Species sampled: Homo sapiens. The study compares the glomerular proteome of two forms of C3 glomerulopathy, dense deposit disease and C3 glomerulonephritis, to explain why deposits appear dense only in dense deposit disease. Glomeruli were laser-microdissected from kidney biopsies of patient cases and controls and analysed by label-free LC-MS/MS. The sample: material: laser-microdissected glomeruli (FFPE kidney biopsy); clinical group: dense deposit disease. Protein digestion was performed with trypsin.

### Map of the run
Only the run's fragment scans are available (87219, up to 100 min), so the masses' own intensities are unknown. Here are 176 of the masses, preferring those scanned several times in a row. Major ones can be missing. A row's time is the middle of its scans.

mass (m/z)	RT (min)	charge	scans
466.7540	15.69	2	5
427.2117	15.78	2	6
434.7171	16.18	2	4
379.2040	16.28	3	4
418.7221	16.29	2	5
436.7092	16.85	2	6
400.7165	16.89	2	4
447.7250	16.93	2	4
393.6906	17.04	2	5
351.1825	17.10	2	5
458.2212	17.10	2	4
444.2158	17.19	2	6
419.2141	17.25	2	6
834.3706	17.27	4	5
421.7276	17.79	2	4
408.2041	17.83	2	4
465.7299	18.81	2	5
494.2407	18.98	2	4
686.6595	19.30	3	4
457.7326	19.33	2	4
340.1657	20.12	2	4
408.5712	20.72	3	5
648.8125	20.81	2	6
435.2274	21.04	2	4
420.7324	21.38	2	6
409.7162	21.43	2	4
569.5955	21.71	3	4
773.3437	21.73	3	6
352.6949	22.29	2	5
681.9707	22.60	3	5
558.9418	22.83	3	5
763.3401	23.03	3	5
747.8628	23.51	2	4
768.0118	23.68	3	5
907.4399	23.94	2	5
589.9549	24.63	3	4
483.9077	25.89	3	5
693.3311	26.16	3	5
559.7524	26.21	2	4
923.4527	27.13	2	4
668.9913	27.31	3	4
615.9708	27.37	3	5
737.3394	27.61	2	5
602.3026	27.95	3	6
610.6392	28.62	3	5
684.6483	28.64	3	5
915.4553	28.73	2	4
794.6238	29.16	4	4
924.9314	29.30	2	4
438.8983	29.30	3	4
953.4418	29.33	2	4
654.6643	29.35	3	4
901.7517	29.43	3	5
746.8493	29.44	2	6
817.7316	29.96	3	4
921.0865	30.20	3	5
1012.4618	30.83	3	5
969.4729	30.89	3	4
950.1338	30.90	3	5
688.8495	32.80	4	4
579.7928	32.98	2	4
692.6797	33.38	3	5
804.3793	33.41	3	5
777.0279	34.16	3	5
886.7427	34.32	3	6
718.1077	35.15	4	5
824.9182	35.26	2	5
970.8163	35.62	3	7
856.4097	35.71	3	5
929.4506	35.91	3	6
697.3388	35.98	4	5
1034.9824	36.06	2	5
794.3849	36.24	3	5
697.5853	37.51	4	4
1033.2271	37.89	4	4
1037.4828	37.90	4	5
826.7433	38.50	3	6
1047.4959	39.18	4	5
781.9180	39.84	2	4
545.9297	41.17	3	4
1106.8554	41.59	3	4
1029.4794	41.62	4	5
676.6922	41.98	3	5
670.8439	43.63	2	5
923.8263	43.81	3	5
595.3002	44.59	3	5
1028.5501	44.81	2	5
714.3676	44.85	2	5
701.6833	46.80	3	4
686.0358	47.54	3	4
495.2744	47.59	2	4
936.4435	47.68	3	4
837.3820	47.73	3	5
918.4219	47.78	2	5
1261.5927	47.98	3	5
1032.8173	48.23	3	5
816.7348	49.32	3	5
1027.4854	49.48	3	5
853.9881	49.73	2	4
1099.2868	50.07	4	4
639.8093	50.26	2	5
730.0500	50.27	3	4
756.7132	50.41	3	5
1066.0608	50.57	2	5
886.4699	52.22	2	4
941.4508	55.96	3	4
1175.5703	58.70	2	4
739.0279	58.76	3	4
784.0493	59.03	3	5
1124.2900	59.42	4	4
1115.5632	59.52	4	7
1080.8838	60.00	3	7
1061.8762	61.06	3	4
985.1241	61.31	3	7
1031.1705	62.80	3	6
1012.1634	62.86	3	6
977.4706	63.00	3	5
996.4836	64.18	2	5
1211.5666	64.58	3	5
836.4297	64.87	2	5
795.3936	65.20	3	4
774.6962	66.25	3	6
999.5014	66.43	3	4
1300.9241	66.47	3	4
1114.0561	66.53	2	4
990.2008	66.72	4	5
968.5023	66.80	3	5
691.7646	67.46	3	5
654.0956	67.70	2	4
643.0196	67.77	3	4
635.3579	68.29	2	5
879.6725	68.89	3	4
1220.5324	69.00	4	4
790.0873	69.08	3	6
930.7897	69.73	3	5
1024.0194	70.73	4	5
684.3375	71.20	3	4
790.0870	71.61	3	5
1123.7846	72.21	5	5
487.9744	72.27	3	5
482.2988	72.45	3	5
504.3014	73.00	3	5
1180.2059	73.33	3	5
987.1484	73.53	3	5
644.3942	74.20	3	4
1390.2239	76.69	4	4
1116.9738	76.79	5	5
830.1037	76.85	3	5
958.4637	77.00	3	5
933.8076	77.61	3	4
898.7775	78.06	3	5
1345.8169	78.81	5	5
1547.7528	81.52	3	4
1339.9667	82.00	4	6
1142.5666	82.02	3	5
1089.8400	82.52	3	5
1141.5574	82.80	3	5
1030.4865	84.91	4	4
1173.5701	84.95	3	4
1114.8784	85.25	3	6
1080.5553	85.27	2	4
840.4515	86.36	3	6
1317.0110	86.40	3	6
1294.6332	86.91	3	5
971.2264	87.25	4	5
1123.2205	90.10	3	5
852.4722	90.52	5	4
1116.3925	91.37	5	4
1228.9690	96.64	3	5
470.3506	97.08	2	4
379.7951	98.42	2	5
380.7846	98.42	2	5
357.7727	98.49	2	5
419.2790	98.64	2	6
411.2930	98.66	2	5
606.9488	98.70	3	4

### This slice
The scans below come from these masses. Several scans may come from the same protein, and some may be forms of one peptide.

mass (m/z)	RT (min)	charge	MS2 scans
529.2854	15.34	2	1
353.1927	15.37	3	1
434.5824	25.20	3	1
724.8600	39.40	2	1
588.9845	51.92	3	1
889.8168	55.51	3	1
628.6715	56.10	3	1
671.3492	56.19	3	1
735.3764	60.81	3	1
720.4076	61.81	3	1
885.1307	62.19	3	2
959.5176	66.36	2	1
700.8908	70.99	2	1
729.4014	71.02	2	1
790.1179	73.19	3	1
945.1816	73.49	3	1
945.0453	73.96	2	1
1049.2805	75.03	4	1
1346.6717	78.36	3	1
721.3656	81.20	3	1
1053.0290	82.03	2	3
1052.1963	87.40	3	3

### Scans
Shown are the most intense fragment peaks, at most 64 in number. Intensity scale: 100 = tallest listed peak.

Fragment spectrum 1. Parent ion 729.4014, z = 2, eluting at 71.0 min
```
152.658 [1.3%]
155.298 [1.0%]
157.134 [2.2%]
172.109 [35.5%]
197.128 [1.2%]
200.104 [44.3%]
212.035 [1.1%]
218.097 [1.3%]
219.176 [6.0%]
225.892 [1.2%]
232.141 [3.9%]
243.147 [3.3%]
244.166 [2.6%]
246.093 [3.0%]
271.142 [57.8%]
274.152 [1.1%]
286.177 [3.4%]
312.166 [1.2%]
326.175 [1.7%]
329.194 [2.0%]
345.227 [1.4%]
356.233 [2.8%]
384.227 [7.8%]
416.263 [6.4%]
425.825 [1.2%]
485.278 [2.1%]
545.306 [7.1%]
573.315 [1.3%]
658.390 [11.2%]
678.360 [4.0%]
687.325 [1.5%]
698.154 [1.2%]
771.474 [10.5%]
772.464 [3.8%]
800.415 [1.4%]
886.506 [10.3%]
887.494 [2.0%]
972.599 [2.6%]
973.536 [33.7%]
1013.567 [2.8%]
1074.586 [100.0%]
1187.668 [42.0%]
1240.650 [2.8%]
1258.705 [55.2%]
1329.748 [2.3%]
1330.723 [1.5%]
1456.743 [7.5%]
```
Fragment matches: 232.141 = y2+, 345.227 = y3+, 416.263 = y4+, 545.306 = y5+, 658.390 = y6+, 771.474 = y7+, 886.506 = y8+, 973.536 = y9+, 1074.586 = y10+, 1187.668 = y11+, 1258.705 = y12+, 1329.748 = y13+, 200.104 = b2+, 271.142 = b3+, 384.227 = b4+, 485.278 = b5+, 687.325 = b7+, 800.415 = b8+, 172.109 = a2+, 243.147 = a3+, 356.233 = a4+, 286.177 = int AIT
Possible identities:
  [Carbamidomethyl]-AAAITSDILEALGR, probability 0.85

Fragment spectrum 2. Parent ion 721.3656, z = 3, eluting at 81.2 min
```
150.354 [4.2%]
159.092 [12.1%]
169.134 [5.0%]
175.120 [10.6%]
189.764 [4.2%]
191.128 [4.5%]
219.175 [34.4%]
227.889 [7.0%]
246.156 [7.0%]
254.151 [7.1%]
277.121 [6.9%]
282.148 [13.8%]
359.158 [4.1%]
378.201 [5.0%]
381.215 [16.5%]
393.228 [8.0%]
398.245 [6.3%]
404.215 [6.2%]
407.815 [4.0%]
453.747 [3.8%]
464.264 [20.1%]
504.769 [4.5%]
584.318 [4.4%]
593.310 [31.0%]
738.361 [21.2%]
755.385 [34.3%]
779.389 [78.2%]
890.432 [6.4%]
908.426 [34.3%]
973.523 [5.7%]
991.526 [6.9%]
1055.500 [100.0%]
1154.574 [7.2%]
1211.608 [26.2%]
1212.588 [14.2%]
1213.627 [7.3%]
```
Fragment matches: 175.120 = y1+, 246.156 = y2+, 393.228 = y3+, 464.264 = y4+, 593.310 = y5+, 779.389 = y6+, 908.426 = y7+, 1055.500 = y8+, 1154.574 = y9+, 1211.608 = y10+, 398.245 = b3+, 584.318 = b4+, 755.385 = b6+, 890.432 = y7-H2O+, 282.148 = b2-NH3+, 381.215 = b3-NH3+, 738.361 = b6-NH3+, 254.151 = int GPV, 277.121 = int FE, 159.092 = immonium W
Possible identities:
  [Carbamidomethyl]-QIVWNGPVGVFEWEAFAR, probability 0.60

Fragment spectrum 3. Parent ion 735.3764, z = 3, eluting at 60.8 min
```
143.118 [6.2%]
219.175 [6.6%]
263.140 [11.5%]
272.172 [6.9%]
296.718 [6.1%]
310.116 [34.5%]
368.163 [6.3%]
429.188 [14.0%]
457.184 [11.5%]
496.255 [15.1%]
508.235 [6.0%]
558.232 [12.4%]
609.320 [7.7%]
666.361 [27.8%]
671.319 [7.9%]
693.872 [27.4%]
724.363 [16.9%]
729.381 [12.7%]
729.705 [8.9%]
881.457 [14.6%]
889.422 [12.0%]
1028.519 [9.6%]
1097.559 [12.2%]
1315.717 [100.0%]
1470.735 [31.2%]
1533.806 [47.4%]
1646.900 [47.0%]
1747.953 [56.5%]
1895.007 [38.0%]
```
Fragment matches: 272.172 = y2+, 1315.717 = y11+, 693.872 = y12++, 1533.806 = y13+, 1646.900 = y14+, 1747.953 = y15+, 1895.007 = y16+, 310.116 = b3+, 457.184 = b4+, 558.232 = b5+, 671.319 = b6+, 889.422 = b8+, 429.188 = a4+, 729.381 = prec-H2O+++, 729.705 = prec-NH3+++
Possible identities:
  DGHFTLFAPTNEAFEK[Methyl]LPR, probability 0.25
  DGHFTLFAPTNE[Methyl]AFEKLPR, probability 0.05
  DGHFTLFAPTNEAFE[Methyl]KLPR, probability 0.05
These differ only in where the modification sits.

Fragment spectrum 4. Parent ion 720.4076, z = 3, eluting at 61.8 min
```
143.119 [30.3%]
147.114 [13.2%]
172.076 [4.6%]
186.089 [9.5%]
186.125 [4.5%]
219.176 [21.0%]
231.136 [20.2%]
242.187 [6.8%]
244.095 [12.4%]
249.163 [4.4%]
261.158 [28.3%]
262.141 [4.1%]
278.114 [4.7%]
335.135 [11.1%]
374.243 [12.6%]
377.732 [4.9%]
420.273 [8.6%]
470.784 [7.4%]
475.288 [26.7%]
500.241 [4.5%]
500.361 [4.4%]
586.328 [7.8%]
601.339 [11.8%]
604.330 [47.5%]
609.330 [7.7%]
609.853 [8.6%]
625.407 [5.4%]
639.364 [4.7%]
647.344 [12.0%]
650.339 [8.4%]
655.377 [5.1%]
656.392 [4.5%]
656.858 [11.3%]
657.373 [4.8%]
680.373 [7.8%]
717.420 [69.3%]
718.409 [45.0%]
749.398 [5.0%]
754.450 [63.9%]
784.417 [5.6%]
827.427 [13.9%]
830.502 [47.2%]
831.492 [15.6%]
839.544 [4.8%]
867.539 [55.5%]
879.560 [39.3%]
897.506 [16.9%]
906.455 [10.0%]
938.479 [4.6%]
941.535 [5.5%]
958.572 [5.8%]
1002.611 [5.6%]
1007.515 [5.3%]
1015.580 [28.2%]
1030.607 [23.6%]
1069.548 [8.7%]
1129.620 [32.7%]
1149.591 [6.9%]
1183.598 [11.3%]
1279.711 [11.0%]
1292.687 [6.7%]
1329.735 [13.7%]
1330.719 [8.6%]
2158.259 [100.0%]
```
Fragment matches: 147.114 = y1+, 261.158 = y3+, 374.243 = y4+, 475.288 = y5+, 604.330 = y6+, 717.420 = y7+, 830.502 = y8+, 958.572 = y9+, 1015.580 = y10+, 1129.620 = y11+, 1292.687 = y12+, 242.187 = b2+, 625.407 = b6+, 754.450 = b7+, 377.732 = b7++, 867.539 = b8+, 1030.607 = b9+, 601.339 = b11++, 1329.735 = b12+, 186.125 = y2-H2O+, 586.328 = y6-H2O+, 941.535 = y9-NH3+, 470.784 = y9-H2O++, 656.858 = b12-NH3++, 839.544 = a8+, 1002.611 = a9+, 186.089 = int GQ, 244.095 = int NE, 278.114 = int YN, 335.135 = int YNG
Possible identities:
  VK[Methyl]VGLNELYNGQILETIGGK, probability 0.85

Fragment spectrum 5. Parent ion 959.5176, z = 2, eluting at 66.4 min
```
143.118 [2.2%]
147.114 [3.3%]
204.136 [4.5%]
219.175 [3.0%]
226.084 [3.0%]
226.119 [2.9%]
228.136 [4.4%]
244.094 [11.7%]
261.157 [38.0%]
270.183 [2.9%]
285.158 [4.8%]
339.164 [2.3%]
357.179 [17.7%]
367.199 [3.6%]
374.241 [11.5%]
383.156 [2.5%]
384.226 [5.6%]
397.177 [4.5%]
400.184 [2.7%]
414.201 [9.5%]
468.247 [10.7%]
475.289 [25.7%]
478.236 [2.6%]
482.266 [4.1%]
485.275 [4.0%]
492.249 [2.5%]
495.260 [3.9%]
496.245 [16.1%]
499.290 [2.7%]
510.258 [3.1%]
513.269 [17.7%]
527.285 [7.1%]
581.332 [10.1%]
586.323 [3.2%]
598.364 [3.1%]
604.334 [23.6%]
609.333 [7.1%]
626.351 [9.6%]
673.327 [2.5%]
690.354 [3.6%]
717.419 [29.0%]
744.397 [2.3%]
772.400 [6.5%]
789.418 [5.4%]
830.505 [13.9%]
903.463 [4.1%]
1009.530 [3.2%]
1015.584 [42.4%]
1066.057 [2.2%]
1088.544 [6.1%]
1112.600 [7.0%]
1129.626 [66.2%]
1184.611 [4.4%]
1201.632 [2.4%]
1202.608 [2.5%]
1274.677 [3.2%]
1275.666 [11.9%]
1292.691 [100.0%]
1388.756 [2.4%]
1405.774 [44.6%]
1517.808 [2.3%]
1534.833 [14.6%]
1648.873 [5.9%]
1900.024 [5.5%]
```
Against scan 4, this peptide measures about 241.18 Da lighter. Recurring here: that scan's y4+, y5+, y6+, y7+, y8+, y10+, y11+ and y12+. Moved by the same mass: that scan's b6+ to 384.226 (b4+ here), b7+ to 513.269 (b5+ here), b8+ to 626.351 (b6+ here), b9+ to 789.418 (b7+ here), b12+ to 1088.544 (b10+ here).
Fragment matches: 147.114 = y1+, 204.136 = y2+, 261.157 = y3+, 374.241 = y4+, 475.289 = y5+, 604.334 = y6+, 717.419 = y7+, 830.505 = y8+, 1015.584 = y10+, 1129.626 = y11+, 1292.691 = y12+, 1405.774 = y13+, 1534.833 = y14+, 1648.873 = y15+, 270.183 = b3+, 384.226 = b4+, 513.269 = b5+, 626.351 = b6+, 789.418 = b7+, 903.463 = b8+, 1088.544 = b10+, 1201.632 = b11+, 586.323 = y6-H2O+, 499.290 = y10-H2O++, 1112.600 = y11-NH3+, 1274.677 = y12-H2O+, 1275.666 = y12-NH3+, 1388.756 = y13-NH3+, 1517.808 = y14-NH3+, 367.199 = b4-NH3+, 495.260 = b5-H2O+, 496.245 = b5-NH3+, 609.333 = b6-NH3+, 772.400 = b7-NH3+, 1184.611 = b11-NH3+, 485.275 = a5+, 598.364 = a6+, 226.084 = int NE-H2O, 228.136 = int LN, 244.094 = int NE, 285.158 = int GLN, 357.179 = int LNE, 414.201 = int GLNE
Possible identities:
  VGLNELYNGQILETIGGK, probability 0.99

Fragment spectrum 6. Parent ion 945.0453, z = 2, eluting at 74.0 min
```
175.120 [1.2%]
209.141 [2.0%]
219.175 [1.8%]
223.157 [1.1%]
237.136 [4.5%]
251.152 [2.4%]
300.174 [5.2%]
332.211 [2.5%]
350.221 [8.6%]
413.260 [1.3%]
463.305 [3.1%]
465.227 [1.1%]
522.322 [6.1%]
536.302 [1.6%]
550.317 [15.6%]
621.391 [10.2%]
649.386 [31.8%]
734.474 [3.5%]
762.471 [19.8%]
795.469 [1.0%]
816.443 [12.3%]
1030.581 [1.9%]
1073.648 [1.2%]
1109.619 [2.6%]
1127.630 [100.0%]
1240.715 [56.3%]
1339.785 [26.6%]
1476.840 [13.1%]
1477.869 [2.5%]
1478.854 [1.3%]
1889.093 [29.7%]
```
Fragment matches: 175.120 = y1+, 816.443 = y7+, 1030.581 = y9+, 1127.630 = y10+, 1240.715 = y11+, 1339.785 = y12+, 1476.840 = y13+, 795.469 = y14++, 300.174 = b2+, 413.260 = b3+, 550.317 = b4+, 649.386 = b5+, 762.471 = b6+, 1073.648 = b9+, 1109.619 = y10-H2O+, 522.322 = a4+, 621.391 = a5+, 734.474 = a6+, 1889.093 = prec+, 209.141 = int HV-CO, 223.157 = int LH-CO, 237.136 = int HV, 251.152 = int LH, 350.221 = int LHV, 463.305 = int LHVL, 536.302 = int WLHV
Possible identities:
  LWLHVLPTLPGTLC[Carbamidomethyl]LR, probability 0.99

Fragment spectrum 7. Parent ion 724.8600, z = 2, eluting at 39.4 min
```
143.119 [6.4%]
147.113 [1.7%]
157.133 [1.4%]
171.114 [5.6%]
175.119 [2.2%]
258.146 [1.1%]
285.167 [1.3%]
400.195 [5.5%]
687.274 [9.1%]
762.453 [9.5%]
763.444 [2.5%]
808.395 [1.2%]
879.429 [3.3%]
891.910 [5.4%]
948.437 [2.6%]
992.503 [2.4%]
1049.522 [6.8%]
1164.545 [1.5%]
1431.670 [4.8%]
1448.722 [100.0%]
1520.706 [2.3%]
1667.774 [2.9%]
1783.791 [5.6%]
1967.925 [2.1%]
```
Fragment matches: 175.119 = y1+, 762.453 = y6+, 992.503 = y8+, 1049.522 = y9+, 1164.545 = y10+, 285.167 = b2+, 400.195 = b3+, 687.274 = b6+, 1448.722 = prec+
Possible identities:
  RQN[Deamidated]GDDPLLTYR, probability 0.90

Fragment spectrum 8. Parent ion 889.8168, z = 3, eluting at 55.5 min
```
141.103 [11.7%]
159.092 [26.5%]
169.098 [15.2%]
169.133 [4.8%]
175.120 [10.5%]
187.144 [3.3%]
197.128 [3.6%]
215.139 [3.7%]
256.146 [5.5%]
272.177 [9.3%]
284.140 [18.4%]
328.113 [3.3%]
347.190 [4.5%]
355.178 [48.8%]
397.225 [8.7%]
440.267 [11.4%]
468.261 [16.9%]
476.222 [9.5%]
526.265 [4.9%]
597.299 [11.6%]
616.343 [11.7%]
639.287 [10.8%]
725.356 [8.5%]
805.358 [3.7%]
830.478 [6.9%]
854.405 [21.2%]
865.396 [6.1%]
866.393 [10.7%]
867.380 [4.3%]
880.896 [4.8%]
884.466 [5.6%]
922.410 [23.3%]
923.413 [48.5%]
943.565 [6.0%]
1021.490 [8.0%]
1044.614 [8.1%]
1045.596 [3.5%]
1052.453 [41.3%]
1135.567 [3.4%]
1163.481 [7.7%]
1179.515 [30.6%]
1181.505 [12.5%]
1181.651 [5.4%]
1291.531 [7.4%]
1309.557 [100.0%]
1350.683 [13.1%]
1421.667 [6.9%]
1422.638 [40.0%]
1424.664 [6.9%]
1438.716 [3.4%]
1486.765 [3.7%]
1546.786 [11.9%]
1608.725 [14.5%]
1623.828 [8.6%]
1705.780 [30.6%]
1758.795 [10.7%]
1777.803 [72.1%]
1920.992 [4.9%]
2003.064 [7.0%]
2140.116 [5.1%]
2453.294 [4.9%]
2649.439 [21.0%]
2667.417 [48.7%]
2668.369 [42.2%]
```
Fragment matches: 175.120 = y1+, 616.343 = y6+, 830.478 = y8+, 943.565 = y9+, 1044.614 = y10+, 1181.651 = y11+, 2003.064 = y18+, 2140.116 = y19+, 2453.294 = y22+, 215.139 = b2+, 1486.765 = b13+, 1623.828 = b14+, 197.128 = b2-H2O+, 1920.992 = b17-H2O+, 187.144 = a2+, 2667.417 = prec+, 159.092 = immonium W
Possible identities:
  TLLAEHHITNLGWHTLTLPSSGLR, probability 0.90
Probable second peptide in the scan: APWIEQEGPEYWDR (2+, m/z 888.40): 169.098 = b2+, 355.178 = b3+, 468.261 = b4+, 476.222 = y3+, 597.299 = b5+, 639.287 = y4+, 725.356 = b6+, 854.405 = b7+

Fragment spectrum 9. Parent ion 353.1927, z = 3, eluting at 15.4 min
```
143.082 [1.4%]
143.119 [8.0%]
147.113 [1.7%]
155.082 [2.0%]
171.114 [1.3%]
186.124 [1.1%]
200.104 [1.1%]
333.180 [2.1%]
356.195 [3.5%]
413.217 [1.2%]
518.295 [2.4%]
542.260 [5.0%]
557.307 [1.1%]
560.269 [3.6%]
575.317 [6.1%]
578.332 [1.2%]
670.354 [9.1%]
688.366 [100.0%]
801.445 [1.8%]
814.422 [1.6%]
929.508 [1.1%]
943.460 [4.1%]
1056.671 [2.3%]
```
Fragment matches: 688.366 = y6+, 801.445 = y7+, 200.104 = b2+, 670.354 = y6-H2O+, 143.119 = int GL-CO, 171.114 = int GL
Possible identities:
  AQGLEAELAR, probability 0.85

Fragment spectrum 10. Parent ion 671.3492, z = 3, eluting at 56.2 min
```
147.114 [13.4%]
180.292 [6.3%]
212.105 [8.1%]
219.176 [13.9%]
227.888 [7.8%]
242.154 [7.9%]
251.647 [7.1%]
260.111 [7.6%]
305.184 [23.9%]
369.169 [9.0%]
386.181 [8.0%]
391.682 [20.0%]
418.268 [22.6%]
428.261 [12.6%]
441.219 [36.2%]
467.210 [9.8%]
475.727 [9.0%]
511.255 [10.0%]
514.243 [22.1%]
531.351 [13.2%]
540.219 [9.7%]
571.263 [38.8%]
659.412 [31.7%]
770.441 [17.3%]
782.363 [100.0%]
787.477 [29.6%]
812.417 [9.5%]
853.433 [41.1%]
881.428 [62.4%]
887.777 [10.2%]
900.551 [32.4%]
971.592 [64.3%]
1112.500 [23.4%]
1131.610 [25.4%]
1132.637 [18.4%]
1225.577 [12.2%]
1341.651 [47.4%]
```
Fragment matches: 147.114 = y1+, 305.184 = y3+, 418.268 = y4+, 531.351 = y5+, 659.412 = y6+, 787.477 = y7+, 900.551 = y8+, 971.592 = y9+, 1131.610 = y10+, 386.181 = b3+, 514.243 = b4+, 571.263 = b5+, 782.363 = b7+, 391.682 = b7++, 881.428 = b8+, 441.219 = b8++, 1112.500 = b10+, 1225.577 = b11+, 770.441 = y7-NH3+, 853.433 = a8+, 212.105 = int PN, 242.154 = int LQ
Possible identities:
  [Carbamidomethyl]-GRDQGPNVC[Carbamidomethyl]ALQQILGTK, probability 0.70

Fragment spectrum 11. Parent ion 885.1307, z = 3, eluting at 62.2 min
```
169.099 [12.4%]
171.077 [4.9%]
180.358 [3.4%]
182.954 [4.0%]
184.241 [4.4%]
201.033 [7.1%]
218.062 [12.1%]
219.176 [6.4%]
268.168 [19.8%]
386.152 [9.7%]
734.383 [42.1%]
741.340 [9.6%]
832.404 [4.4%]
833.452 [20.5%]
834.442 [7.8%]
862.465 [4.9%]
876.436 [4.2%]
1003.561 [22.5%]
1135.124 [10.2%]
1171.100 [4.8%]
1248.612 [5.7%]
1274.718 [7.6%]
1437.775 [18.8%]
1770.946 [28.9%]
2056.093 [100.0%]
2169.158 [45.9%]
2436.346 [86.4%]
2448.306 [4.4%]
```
Fragment matches: 734.383 = y7+, 833.452 = y8+, 1003.561 = y10+, 1274.718 = y13+, 1437.775 = y14+, 2056.093 = y19+, 2169.158 = y20+, 2436.346 = y23+, 218.062 = b2+, 386.152 = b4+, 169.099 = int PA, 268.168 = int PAV
Possible identities:
  GC[Carbamidomethyl]PAVLPIDH[Carbamidomethyl]VYGTLGIVGATTTQR, probability 0.35

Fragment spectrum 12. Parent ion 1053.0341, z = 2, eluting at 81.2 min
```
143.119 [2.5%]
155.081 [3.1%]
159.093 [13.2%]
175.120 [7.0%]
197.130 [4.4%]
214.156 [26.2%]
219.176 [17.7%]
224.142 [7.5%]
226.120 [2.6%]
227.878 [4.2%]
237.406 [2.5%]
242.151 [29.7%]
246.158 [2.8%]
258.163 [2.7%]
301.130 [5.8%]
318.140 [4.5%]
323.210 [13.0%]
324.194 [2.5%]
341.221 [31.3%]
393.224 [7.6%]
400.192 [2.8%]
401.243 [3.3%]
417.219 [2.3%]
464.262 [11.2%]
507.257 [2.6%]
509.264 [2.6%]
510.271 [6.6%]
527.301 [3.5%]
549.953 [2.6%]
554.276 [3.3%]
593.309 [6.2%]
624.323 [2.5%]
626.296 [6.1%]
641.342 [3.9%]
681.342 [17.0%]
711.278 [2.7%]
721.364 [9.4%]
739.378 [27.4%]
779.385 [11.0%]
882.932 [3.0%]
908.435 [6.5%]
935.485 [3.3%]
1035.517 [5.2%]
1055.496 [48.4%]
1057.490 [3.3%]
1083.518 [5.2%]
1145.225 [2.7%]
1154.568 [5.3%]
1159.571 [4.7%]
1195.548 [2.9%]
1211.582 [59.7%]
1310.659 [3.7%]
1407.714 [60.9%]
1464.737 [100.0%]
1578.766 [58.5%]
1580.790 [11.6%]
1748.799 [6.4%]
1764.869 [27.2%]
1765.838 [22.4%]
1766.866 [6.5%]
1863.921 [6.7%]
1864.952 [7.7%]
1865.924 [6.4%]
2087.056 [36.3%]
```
Fragment matches: 175.120 = y1+, 246.158 = y2+, 393.224 = y3+, 464.262 = y4+, 593.309 = y5+, 779.385 = y6+, 908.435 = y7+, 1055.496 = y8+, 1154.568 = y9+, 1211.582 = y10+, 1310.659 = y11+, 1407.714 = y12+, 1464.737 = y13+, 1578.766 = y14+, 1764.869 = y15+, 882.932 = y15++, 1863.921 = y16+, 242.151 = b2+, 341.221 = b3+, 527.301 = b4+, 641.342 = b5+, 224.142 = b2-H2O+, 323.210 = b3-H2O+, 324.194 = b3-NH3+, 510.271 = b4-NH3+, 624.323 = b5-NH3+, 681.342 = b6-NH3+, 214.156 = a2+, 155.081 = int GP, 197.130 = int PV, 301.130 = int WN, 159.093 = immonium W
Possible identities:
  QIVWNGPVGVFEWEAFAR, probability 0.99

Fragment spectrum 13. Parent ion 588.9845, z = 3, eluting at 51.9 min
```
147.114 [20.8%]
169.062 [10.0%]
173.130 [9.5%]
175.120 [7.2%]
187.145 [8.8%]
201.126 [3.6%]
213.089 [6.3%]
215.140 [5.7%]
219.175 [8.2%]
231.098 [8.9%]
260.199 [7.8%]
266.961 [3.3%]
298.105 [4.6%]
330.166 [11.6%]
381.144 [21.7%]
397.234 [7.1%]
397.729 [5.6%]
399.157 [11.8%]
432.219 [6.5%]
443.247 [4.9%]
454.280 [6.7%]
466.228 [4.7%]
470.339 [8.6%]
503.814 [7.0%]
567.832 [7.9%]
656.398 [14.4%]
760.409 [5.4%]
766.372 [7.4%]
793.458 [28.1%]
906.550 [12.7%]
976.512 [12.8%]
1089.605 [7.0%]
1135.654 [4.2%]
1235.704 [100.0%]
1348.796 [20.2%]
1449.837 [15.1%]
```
Fragment matches: 147.114 = y1+, 260.199 = y2+, 187.145 = y3++, 470.339 = y4+, 656.398 = y6+, 793.458 = y7+, 397.234 = y7++, 906.550 = y8+, 567.832 = y10++, 1235.704 = y11+, 1348.796 = y12+, 1449.837 = y13+, 169.062 = b2-H2O+, 298.105 = b3-H2O+, 399.157 = b4-H2O+, 213.089 = int ET-H2O, 215.140 = int TI, 231.098 = int ET, 330.166 = int TEV
Possible identities:
  EGETITEVIHGEPIIK, probability 0.99

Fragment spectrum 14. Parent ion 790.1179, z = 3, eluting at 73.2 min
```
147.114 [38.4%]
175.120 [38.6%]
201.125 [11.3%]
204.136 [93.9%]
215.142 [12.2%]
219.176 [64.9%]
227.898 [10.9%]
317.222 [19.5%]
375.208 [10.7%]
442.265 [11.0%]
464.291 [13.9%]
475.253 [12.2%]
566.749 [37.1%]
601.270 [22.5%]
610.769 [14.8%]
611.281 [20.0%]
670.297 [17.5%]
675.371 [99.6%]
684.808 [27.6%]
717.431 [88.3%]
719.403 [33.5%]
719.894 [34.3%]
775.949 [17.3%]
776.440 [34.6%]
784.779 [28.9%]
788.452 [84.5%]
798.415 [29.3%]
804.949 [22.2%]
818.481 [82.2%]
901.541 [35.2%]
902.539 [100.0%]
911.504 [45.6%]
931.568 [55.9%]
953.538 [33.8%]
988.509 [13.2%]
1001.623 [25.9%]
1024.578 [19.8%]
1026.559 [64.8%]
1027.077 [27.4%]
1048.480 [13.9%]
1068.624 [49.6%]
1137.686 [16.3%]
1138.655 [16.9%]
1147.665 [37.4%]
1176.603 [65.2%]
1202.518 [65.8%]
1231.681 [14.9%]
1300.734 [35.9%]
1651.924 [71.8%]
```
Fragment matches: -
Possible identities: no peptide assigned

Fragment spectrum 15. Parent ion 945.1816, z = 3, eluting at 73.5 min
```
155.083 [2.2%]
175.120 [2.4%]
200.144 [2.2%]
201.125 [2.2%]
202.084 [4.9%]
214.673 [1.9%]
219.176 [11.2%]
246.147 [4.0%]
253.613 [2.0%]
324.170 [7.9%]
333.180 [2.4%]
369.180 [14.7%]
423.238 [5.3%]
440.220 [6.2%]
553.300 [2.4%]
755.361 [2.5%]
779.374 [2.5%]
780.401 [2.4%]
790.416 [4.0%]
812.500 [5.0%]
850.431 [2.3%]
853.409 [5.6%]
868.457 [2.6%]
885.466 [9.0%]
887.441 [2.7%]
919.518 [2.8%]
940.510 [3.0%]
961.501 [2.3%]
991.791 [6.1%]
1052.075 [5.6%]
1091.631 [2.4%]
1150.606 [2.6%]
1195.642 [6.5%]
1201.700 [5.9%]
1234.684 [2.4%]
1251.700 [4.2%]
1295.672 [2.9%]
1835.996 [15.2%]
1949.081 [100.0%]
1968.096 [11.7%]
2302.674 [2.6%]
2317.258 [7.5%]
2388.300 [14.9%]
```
Fragment matches: 246.147 = y2+, 333.180 = y3+, 885.466 = y9+, 324.170 = b3+, 423.238 = b4+, 853.409 = b10+, 1295.672 = b14+, 1835.996 = b19+, 1949.081 = b20+, 1052.075 = b22++, 2317.258 = b24+, 2388.300 = b25+, 868.457 = y9-NH3+, 1150.606 = b24-NH3++, 155.083 = int PG, 201.125 = int SL, 202.084 = int SN, 369.180 = int PGVD, 440.220 = int PGVDA, 553.300 = int PGVDAL
Possible identities:
  VSHVSTGGGASLELLEGK[Methyl]VLPGVDALSNI, probability 0.30
  VSHVSTGGGASLELLE[Methyl]GKVLPGVDALSNI, probability 0.05
These differ only in where the modification sits.

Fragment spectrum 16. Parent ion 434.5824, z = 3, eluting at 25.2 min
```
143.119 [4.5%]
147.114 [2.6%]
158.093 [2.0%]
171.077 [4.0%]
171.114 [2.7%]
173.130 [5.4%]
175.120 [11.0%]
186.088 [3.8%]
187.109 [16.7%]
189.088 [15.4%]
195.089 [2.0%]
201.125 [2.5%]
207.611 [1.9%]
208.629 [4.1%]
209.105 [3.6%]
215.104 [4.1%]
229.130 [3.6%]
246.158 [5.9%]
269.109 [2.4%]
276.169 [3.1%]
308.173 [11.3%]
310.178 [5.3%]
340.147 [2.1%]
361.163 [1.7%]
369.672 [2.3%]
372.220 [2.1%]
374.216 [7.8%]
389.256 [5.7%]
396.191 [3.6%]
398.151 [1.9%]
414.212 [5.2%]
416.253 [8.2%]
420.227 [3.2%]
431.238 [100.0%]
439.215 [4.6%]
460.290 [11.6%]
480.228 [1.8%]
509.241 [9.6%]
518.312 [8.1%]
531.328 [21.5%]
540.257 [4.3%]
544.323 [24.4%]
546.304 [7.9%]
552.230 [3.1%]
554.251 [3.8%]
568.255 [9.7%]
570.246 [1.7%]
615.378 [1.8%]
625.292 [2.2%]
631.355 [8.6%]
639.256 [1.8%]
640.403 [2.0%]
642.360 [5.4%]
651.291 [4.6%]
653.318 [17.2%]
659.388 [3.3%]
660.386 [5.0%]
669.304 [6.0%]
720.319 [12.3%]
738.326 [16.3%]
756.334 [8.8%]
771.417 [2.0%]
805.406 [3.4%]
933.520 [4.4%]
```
Fragment matches: 175.120 = y1+, 276.169 = y2+, 389.256 = y3+, 460.290 = y4+, 531.328 = y5+, 659.388 = y6+, 546.304 = b5+, 771.417 = b7+, 158.093 = y1-NH3+, 642.360 = y6-NH3+, 933.520 = y9-NH3+, 431.238 = b4-H2O+, 518.312 = a5+, 420.227 = int PPPQ
Possible identities:
  ITHPPPQAALTR, probability 0.99
Probable second peptide in the scan: VAHMETSLGQAR (3+, m/z 433.89): 171.114 = b2+, 246.158 = y2+, 308.173 = b3+, 374.216 = y3+, 439.215 = b4+, 544.323 = y5+, 568.255 = b5+, 631.355 = y6+, 669.304 = b6+, 756.334 = b7+

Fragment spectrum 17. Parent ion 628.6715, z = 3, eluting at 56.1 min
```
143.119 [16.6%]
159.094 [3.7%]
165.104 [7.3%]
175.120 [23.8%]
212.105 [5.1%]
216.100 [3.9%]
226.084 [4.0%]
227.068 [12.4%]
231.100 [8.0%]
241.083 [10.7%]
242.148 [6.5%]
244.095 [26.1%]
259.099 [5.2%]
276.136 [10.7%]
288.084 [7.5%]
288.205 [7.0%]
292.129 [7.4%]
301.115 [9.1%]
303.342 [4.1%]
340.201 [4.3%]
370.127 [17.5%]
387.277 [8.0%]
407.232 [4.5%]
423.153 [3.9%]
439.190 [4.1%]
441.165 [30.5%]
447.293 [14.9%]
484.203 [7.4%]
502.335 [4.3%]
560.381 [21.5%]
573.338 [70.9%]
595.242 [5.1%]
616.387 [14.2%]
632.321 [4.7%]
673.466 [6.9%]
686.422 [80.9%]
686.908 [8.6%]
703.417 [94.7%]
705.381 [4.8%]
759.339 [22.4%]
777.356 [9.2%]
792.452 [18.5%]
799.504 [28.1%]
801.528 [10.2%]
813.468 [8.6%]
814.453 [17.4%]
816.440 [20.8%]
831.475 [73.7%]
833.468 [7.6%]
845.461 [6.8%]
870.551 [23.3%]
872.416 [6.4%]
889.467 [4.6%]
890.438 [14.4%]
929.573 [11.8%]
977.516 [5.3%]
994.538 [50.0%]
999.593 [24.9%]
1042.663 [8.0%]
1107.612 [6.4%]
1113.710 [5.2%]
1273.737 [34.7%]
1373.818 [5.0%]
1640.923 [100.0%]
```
Fragment matches: 447.293 = y4+, 560.381 = y5+, 673.466 = y6+, 801.528 = y7+, 929.573 = y8+, 1042.663 = y9+, 1113.710 = y10+, 1273.737 = y11+, 686.908 = y12++, 792.452 = y14++, 1640.923 = y15+, 244.095 = b2+, 301.115 = b3+, 143.119 = y1-H2O+, 226.084 = b2-H2O+, 227.068 = b2-NH3+, 216.100 = a2+
Possible identities:
  DQGPNVC[Carbamidomethyl]ALQQILGTKK[Methyl], probability 0.65
  DQGPNVC[Carbamidomethyl]ALQQILGTK[Methyl]K, probability 0.20
These differ only in where the modification sits.

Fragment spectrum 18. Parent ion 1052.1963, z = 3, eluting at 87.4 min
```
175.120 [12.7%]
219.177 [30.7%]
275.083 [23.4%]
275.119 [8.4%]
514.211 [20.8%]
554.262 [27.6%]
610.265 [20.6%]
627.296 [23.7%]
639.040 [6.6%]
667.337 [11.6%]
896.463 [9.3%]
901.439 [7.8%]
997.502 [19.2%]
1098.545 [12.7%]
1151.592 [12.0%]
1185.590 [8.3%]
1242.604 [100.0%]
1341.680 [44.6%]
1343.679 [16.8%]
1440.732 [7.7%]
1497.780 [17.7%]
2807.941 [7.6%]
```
Fragment matches: 175.120 = y1+, 554.262 = y4+, 667.337 = y5+, 896.463 = y7+, 997.502 = y8+, 1098.545 = y9+, 1185.590 = y10+, 1242.604 = y11+, 1341.680 = y12+, 1440.732 = y13+, 1497.780 = y14+, 275.083 = b2+, 514.211 = b5+, 627.296 = b6+, 1151.592 = b11+
Possible identities:
  [Carbamidomethyl]-GC[Carbamidomethyl]PAALPLSNLYETLGVVGSTTTQLYTDR, probability 0.85

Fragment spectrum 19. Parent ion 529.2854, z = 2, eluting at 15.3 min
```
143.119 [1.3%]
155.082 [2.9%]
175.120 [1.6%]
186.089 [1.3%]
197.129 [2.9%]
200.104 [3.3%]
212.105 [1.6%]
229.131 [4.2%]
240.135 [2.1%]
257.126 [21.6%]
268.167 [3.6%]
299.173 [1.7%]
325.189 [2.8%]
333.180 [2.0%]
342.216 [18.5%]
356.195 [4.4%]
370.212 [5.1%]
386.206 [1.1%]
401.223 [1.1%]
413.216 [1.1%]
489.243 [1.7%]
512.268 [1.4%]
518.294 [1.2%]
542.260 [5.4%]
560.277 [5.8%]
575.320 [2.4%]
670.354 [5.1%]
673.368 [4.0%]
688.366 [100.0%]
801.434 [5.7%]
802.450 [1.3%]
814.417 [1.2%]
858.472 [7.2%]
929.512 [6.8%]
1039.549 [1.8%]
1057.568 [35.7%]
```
Fragment matches: 175.120 = y1+, 688.366 = y6+, 858.472 = y8+, 200.104 = b2+, 257.126 = b3+, 370.212 = b4+, 342.216 = y3-NH3+, 670.354 = y6-H2O+, 229.131 = a3+, 1057.568 = prec+, 186.089 = int QG, 299.173 = int QGL
Possible identities:
  AQGLEAELAR, probability 0.85

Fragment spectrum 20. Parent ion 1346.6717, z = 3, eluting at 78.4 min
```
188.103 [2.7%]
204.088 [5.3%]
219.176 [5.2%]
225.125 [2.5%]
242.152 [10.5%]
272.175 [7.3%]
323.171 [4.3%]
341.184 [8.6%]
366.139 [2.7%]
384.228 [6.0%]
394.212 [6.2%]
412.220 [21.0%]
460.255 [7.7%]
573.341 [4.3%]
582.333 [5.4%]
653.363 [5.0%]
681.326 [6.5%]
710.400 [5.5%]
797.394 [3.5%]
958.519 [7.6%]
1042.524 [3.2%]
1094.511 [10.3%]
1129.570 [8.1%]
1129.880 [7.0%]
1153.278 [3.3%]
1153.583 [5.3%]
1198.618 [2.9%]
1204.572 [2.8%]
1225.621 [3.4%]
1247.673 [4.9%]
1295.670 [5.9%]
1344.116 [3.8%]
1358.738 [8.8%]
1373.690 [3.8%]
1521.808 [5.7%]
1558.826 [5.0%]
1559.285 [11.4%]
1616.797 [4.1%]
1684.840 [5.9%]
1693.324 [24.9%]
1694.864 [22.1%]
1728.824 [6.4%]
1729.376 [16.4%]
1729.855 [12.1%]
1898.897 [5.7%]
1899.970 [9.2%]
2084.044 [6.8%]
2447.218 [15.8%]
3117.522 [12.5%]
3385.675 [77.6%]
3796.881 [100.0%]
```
Fragment matches: 272.175 = y2+, 460.255 = y4+, 573.341 = y5+, 710.400 = y6+, 958.519 = y8+, 1358.738 = y12+, 1521.808 = y13+, 2084.044 = y19+, 1042.524 = y19++, 3385.675 = y32+, 1693.324 = y32++, 3796.881 = y37+, 242.152 = b2+, 582.333 = b6+, 653.363 = b7+, 1684.840 = y32-NH3++, 225.125 = b2-NH3+, 341.184 = int PGSV, 412.220 = int PGSVA
Possible identities:
  LQPGSVAPGN[Deamidated]GEEVISFATVTDSTSAYSSLLTFHLSTPR, probability 0.30

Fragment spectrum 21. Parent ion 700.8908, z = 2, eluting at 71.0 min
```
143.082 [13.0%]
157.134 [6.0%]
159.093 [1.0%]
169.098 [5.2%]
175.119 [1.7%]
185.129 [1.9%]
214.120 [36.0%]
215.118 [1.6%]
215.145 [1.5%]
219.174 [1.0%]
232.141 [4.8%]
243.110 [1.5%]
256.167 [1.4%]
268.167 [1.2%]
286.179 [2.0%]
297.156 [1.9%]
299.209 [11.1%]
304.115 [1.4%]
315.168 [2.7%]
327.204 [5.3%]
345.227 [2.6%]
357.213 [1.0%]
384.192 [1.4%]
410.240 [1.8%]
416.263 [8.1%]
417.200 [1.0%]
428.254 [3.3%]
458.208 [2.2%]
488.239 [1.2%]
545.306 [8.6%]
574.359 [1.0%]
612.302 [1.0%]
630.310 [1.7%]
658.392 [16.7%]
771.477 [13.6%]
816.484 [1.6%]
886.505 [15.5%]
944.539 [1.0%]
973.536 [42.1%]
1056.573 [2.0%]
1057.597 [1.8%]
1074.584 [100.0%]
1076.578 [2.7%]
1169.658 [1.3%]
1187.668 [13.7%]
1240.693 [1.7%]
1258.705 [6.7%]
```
Relative to scan 1, this peptide measures about 57.02 Da lighter. Shared peaks include that scan's y5+, y6+, y7+, y8+, y9+, y10+, y11+ and y12+. Moved by the same mass: scan 1's b2+ to 143.082, b3+ to 214.120, b4+ to 327.204, b5+ to 428.254, b7+ to 630.310.
Fragment matches: 175.119 = y1+, 232.141 = y2+, 345.227 = y3+, 416.263 = y4+, 545.306 = y5+, 658.392 = y6+, 771.477 = y7+, 886.505 = y8+, 973.536 = y9+, 1074.584 = y10+, 1187.668 = y11+, 1258.705 = y12+, 143.082 = b2+, 214.120 = b3+, 327.204 = b4+, 428.254 = b5+, 630.310 = b7+, 1056.573 = b11+, 1169.658 = b12+, 215.118 = y2-NH3+, 1240.693 = y12-H2O+, 410.240 = b5-H2O+, 612.302 = b7-H2O+, 299.209 = a4+, 157.134 = int AI-CO, 185.129 = int AI, 256.167 = int AAI, 268.167 = int AIT-H2O, 286.179 = int AIT, 304.115 = int TSD, 357.213 = int AAIT, 417.200 = int ITSD
Possible identities:
  AAAITSDILEALGR, probability 0.99

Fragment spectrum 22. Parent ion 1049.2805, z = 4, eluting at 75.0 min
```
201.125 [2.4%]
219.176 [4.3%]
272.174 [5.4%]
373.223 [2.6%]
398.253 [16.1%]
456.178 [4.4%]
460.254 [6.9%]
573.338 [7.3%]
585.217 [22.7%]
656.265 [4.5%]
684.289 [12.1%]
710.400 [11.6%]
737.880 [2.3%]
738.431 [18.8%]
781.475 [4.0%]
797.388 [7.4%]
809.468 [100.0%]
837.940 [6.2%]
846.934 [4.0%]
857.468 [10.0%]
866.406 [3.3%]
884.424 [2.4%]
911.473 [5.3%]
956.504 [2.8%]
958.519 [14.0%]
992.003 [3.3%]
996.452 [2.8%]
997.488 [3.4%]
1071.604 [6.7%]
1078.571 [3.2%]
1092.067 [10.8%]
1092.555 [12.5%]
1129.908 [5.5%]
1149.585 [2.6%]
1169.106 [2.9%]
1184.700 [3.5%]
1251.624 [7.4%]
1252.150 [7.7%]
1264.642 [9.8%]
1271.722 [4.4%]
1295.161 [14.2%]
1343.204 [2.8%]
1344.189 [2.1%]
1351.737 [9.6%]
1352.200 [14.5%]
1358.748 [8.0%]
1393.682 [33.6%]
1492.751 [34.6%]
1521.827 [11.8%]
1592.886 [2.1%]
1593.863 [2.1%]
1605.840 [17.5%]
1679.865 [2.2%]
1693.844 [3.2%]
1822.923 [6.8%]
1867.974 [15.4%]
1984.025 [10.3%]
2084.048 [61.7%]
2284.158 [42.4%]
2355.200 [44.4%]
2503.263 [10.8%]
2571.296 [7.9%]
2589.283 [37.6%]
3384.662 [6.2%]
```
Fragment matches: 272.174 = y2+, 373.223 = y3+, 460.254 = y4+, 573.338 = y5+, 710.400 = y6+, 857.468 = y7+, 958.519 = y8+, 1071.604 = y9+, 1184.700 = y10+, 1271.722 = y11+, 1358.748 = y12+, 1521.827 = y13+, 1679.865 = y15+, 1867.974 = y17+, 992.003 = y18++, 2084.048 = y19+, 1092.067 = y20++, 2284.158 = y21+, 2355.200 = y22+, 1251.624 = y23++, 2589.283 = y24+, 1295.161 = y24++, 398.253 = b3+, 738.431 = b7+, 809.468 = b8+, 1078.571 = b11+, 1264.642 = b13+, 1393.682 = b14+, 1492.751 = b15+, 1605.840 = b16+, 846.934 = b17++, 1169.106 = y22-H2O++, 2571.296 = y24-H2O+, 737.880 = b15-H2O++, 837.940 = b17-H2O++, 1822.923 = b18-NH3+, 911.473 = b18-H2O++, 781.475 = a8+, 201.125 = int IS, 456.178 = int PGN[Deamidated]GE, 585.217 = int PGN[Deamidated]GEE
Possible identities:
  RLQPGSVAPGN[Deamidated]GEEVISFATVTDSTSAYSSLLTFHLSTPR, probability 0.95

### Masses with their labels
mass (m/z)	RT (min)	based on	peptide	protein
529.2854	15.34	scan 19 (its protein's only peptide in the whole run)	AQGLEAELAR	CROCC (rests on one peptide)
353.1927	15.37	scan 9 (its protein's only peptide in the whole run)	AQGLEAELAR	CROCC (rests on one peptide)
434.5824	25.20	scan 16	ITHPPPQAALTR	INHBE
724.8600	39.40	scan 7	RQN[Deamidated]GDDPLLTYR	LMNA
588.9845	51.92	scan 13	EGETITEVIHGEPIIK	POSTN
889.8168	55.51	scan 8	TLLAEHHITNLGWHTLTLPSSGLR	INHBE
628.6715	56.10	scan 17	DQGPNVC[Carbamidomethyl]ALQQILGTKK[Methyl] (site uncertain)	POSTN
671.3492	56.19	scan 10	[Carbamidomethyl]-GRDQGPNVC[Carbamidomethyl]ALQQILGTK (uncertain)	POSTN, if the peptide is right
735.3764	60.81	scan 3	DGHFTLFAPTNEAFEK[Methyl]LPR (only a guess)	POSTN, if the peptide is right
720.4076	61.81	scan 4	VK[Methyl]VGLNELYNGQILETIGGK	POSTN
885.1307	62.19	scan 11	GC[Carbamidomethyl]PAVLPIDH[Carbamidomethyl]VYGTLGIVGATTTQR (only a guess)	POSTN, if the peptide is right
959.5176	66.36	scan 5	VGLNELYNGQILETIGGK	POSTN
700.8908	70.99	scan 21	AAAITSDILEALGR	POSTN
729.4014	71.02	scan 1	[Carbamidomethyl]-AAAITSDILEALGR	POSTN
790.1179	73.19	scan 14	unknown	-
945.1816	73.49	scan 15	VSHVSTGGGASLELLEGK[Methyl]VLPGVDALSNI (only a guess)	PGK1, if the peptide is right
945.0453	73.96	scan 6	LWLHVLPTLPGTLC[Carbamidomethyl]LR	INHBE
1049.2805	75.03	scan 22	RLQPGSVAPGN[Deamidated]GEEVISFATVTDSTSAYSSLLTFHLSTPR	INHBE
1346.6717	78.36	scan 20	LQPGSVAPGN[Deamidated]GEEVISFATVTDSTSAYSSLLTFHLSTPR (only a guess)	INHBE, if the peptide is right
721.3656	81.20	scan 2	[Carbamidomethyl]-QIVWNGPVGVFEWEAFAR (uncertain)	PGK1, if the peptide is right
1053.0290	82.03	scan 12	QIVWNGPVGVFEWEAFAR	PGK1
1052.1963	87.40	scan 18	[Carbamidomethyl]-GC[Carbamidomethyl]PAALPLSNLYETLGVVGSTTTQLYTDR	TGFBI

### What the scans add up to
- Scans 1, 4, 5, 13, 17 and 21: 5 peptides of Periostin (POSTN, Q15063). These scans cover residues 38-54, 252-265, 436-455 and 716-731 of its 836 residues. Scans 3, 10 and 11 may belong here too.
- Scans 6, 8, 16 and 22: 4 peptides of Inhibin beta E chain (INHBE, P58166). These scans cover residues 63-74, 78-117, 126-141 and 156-179 of its 350 residues. Scan 20 may belong here too.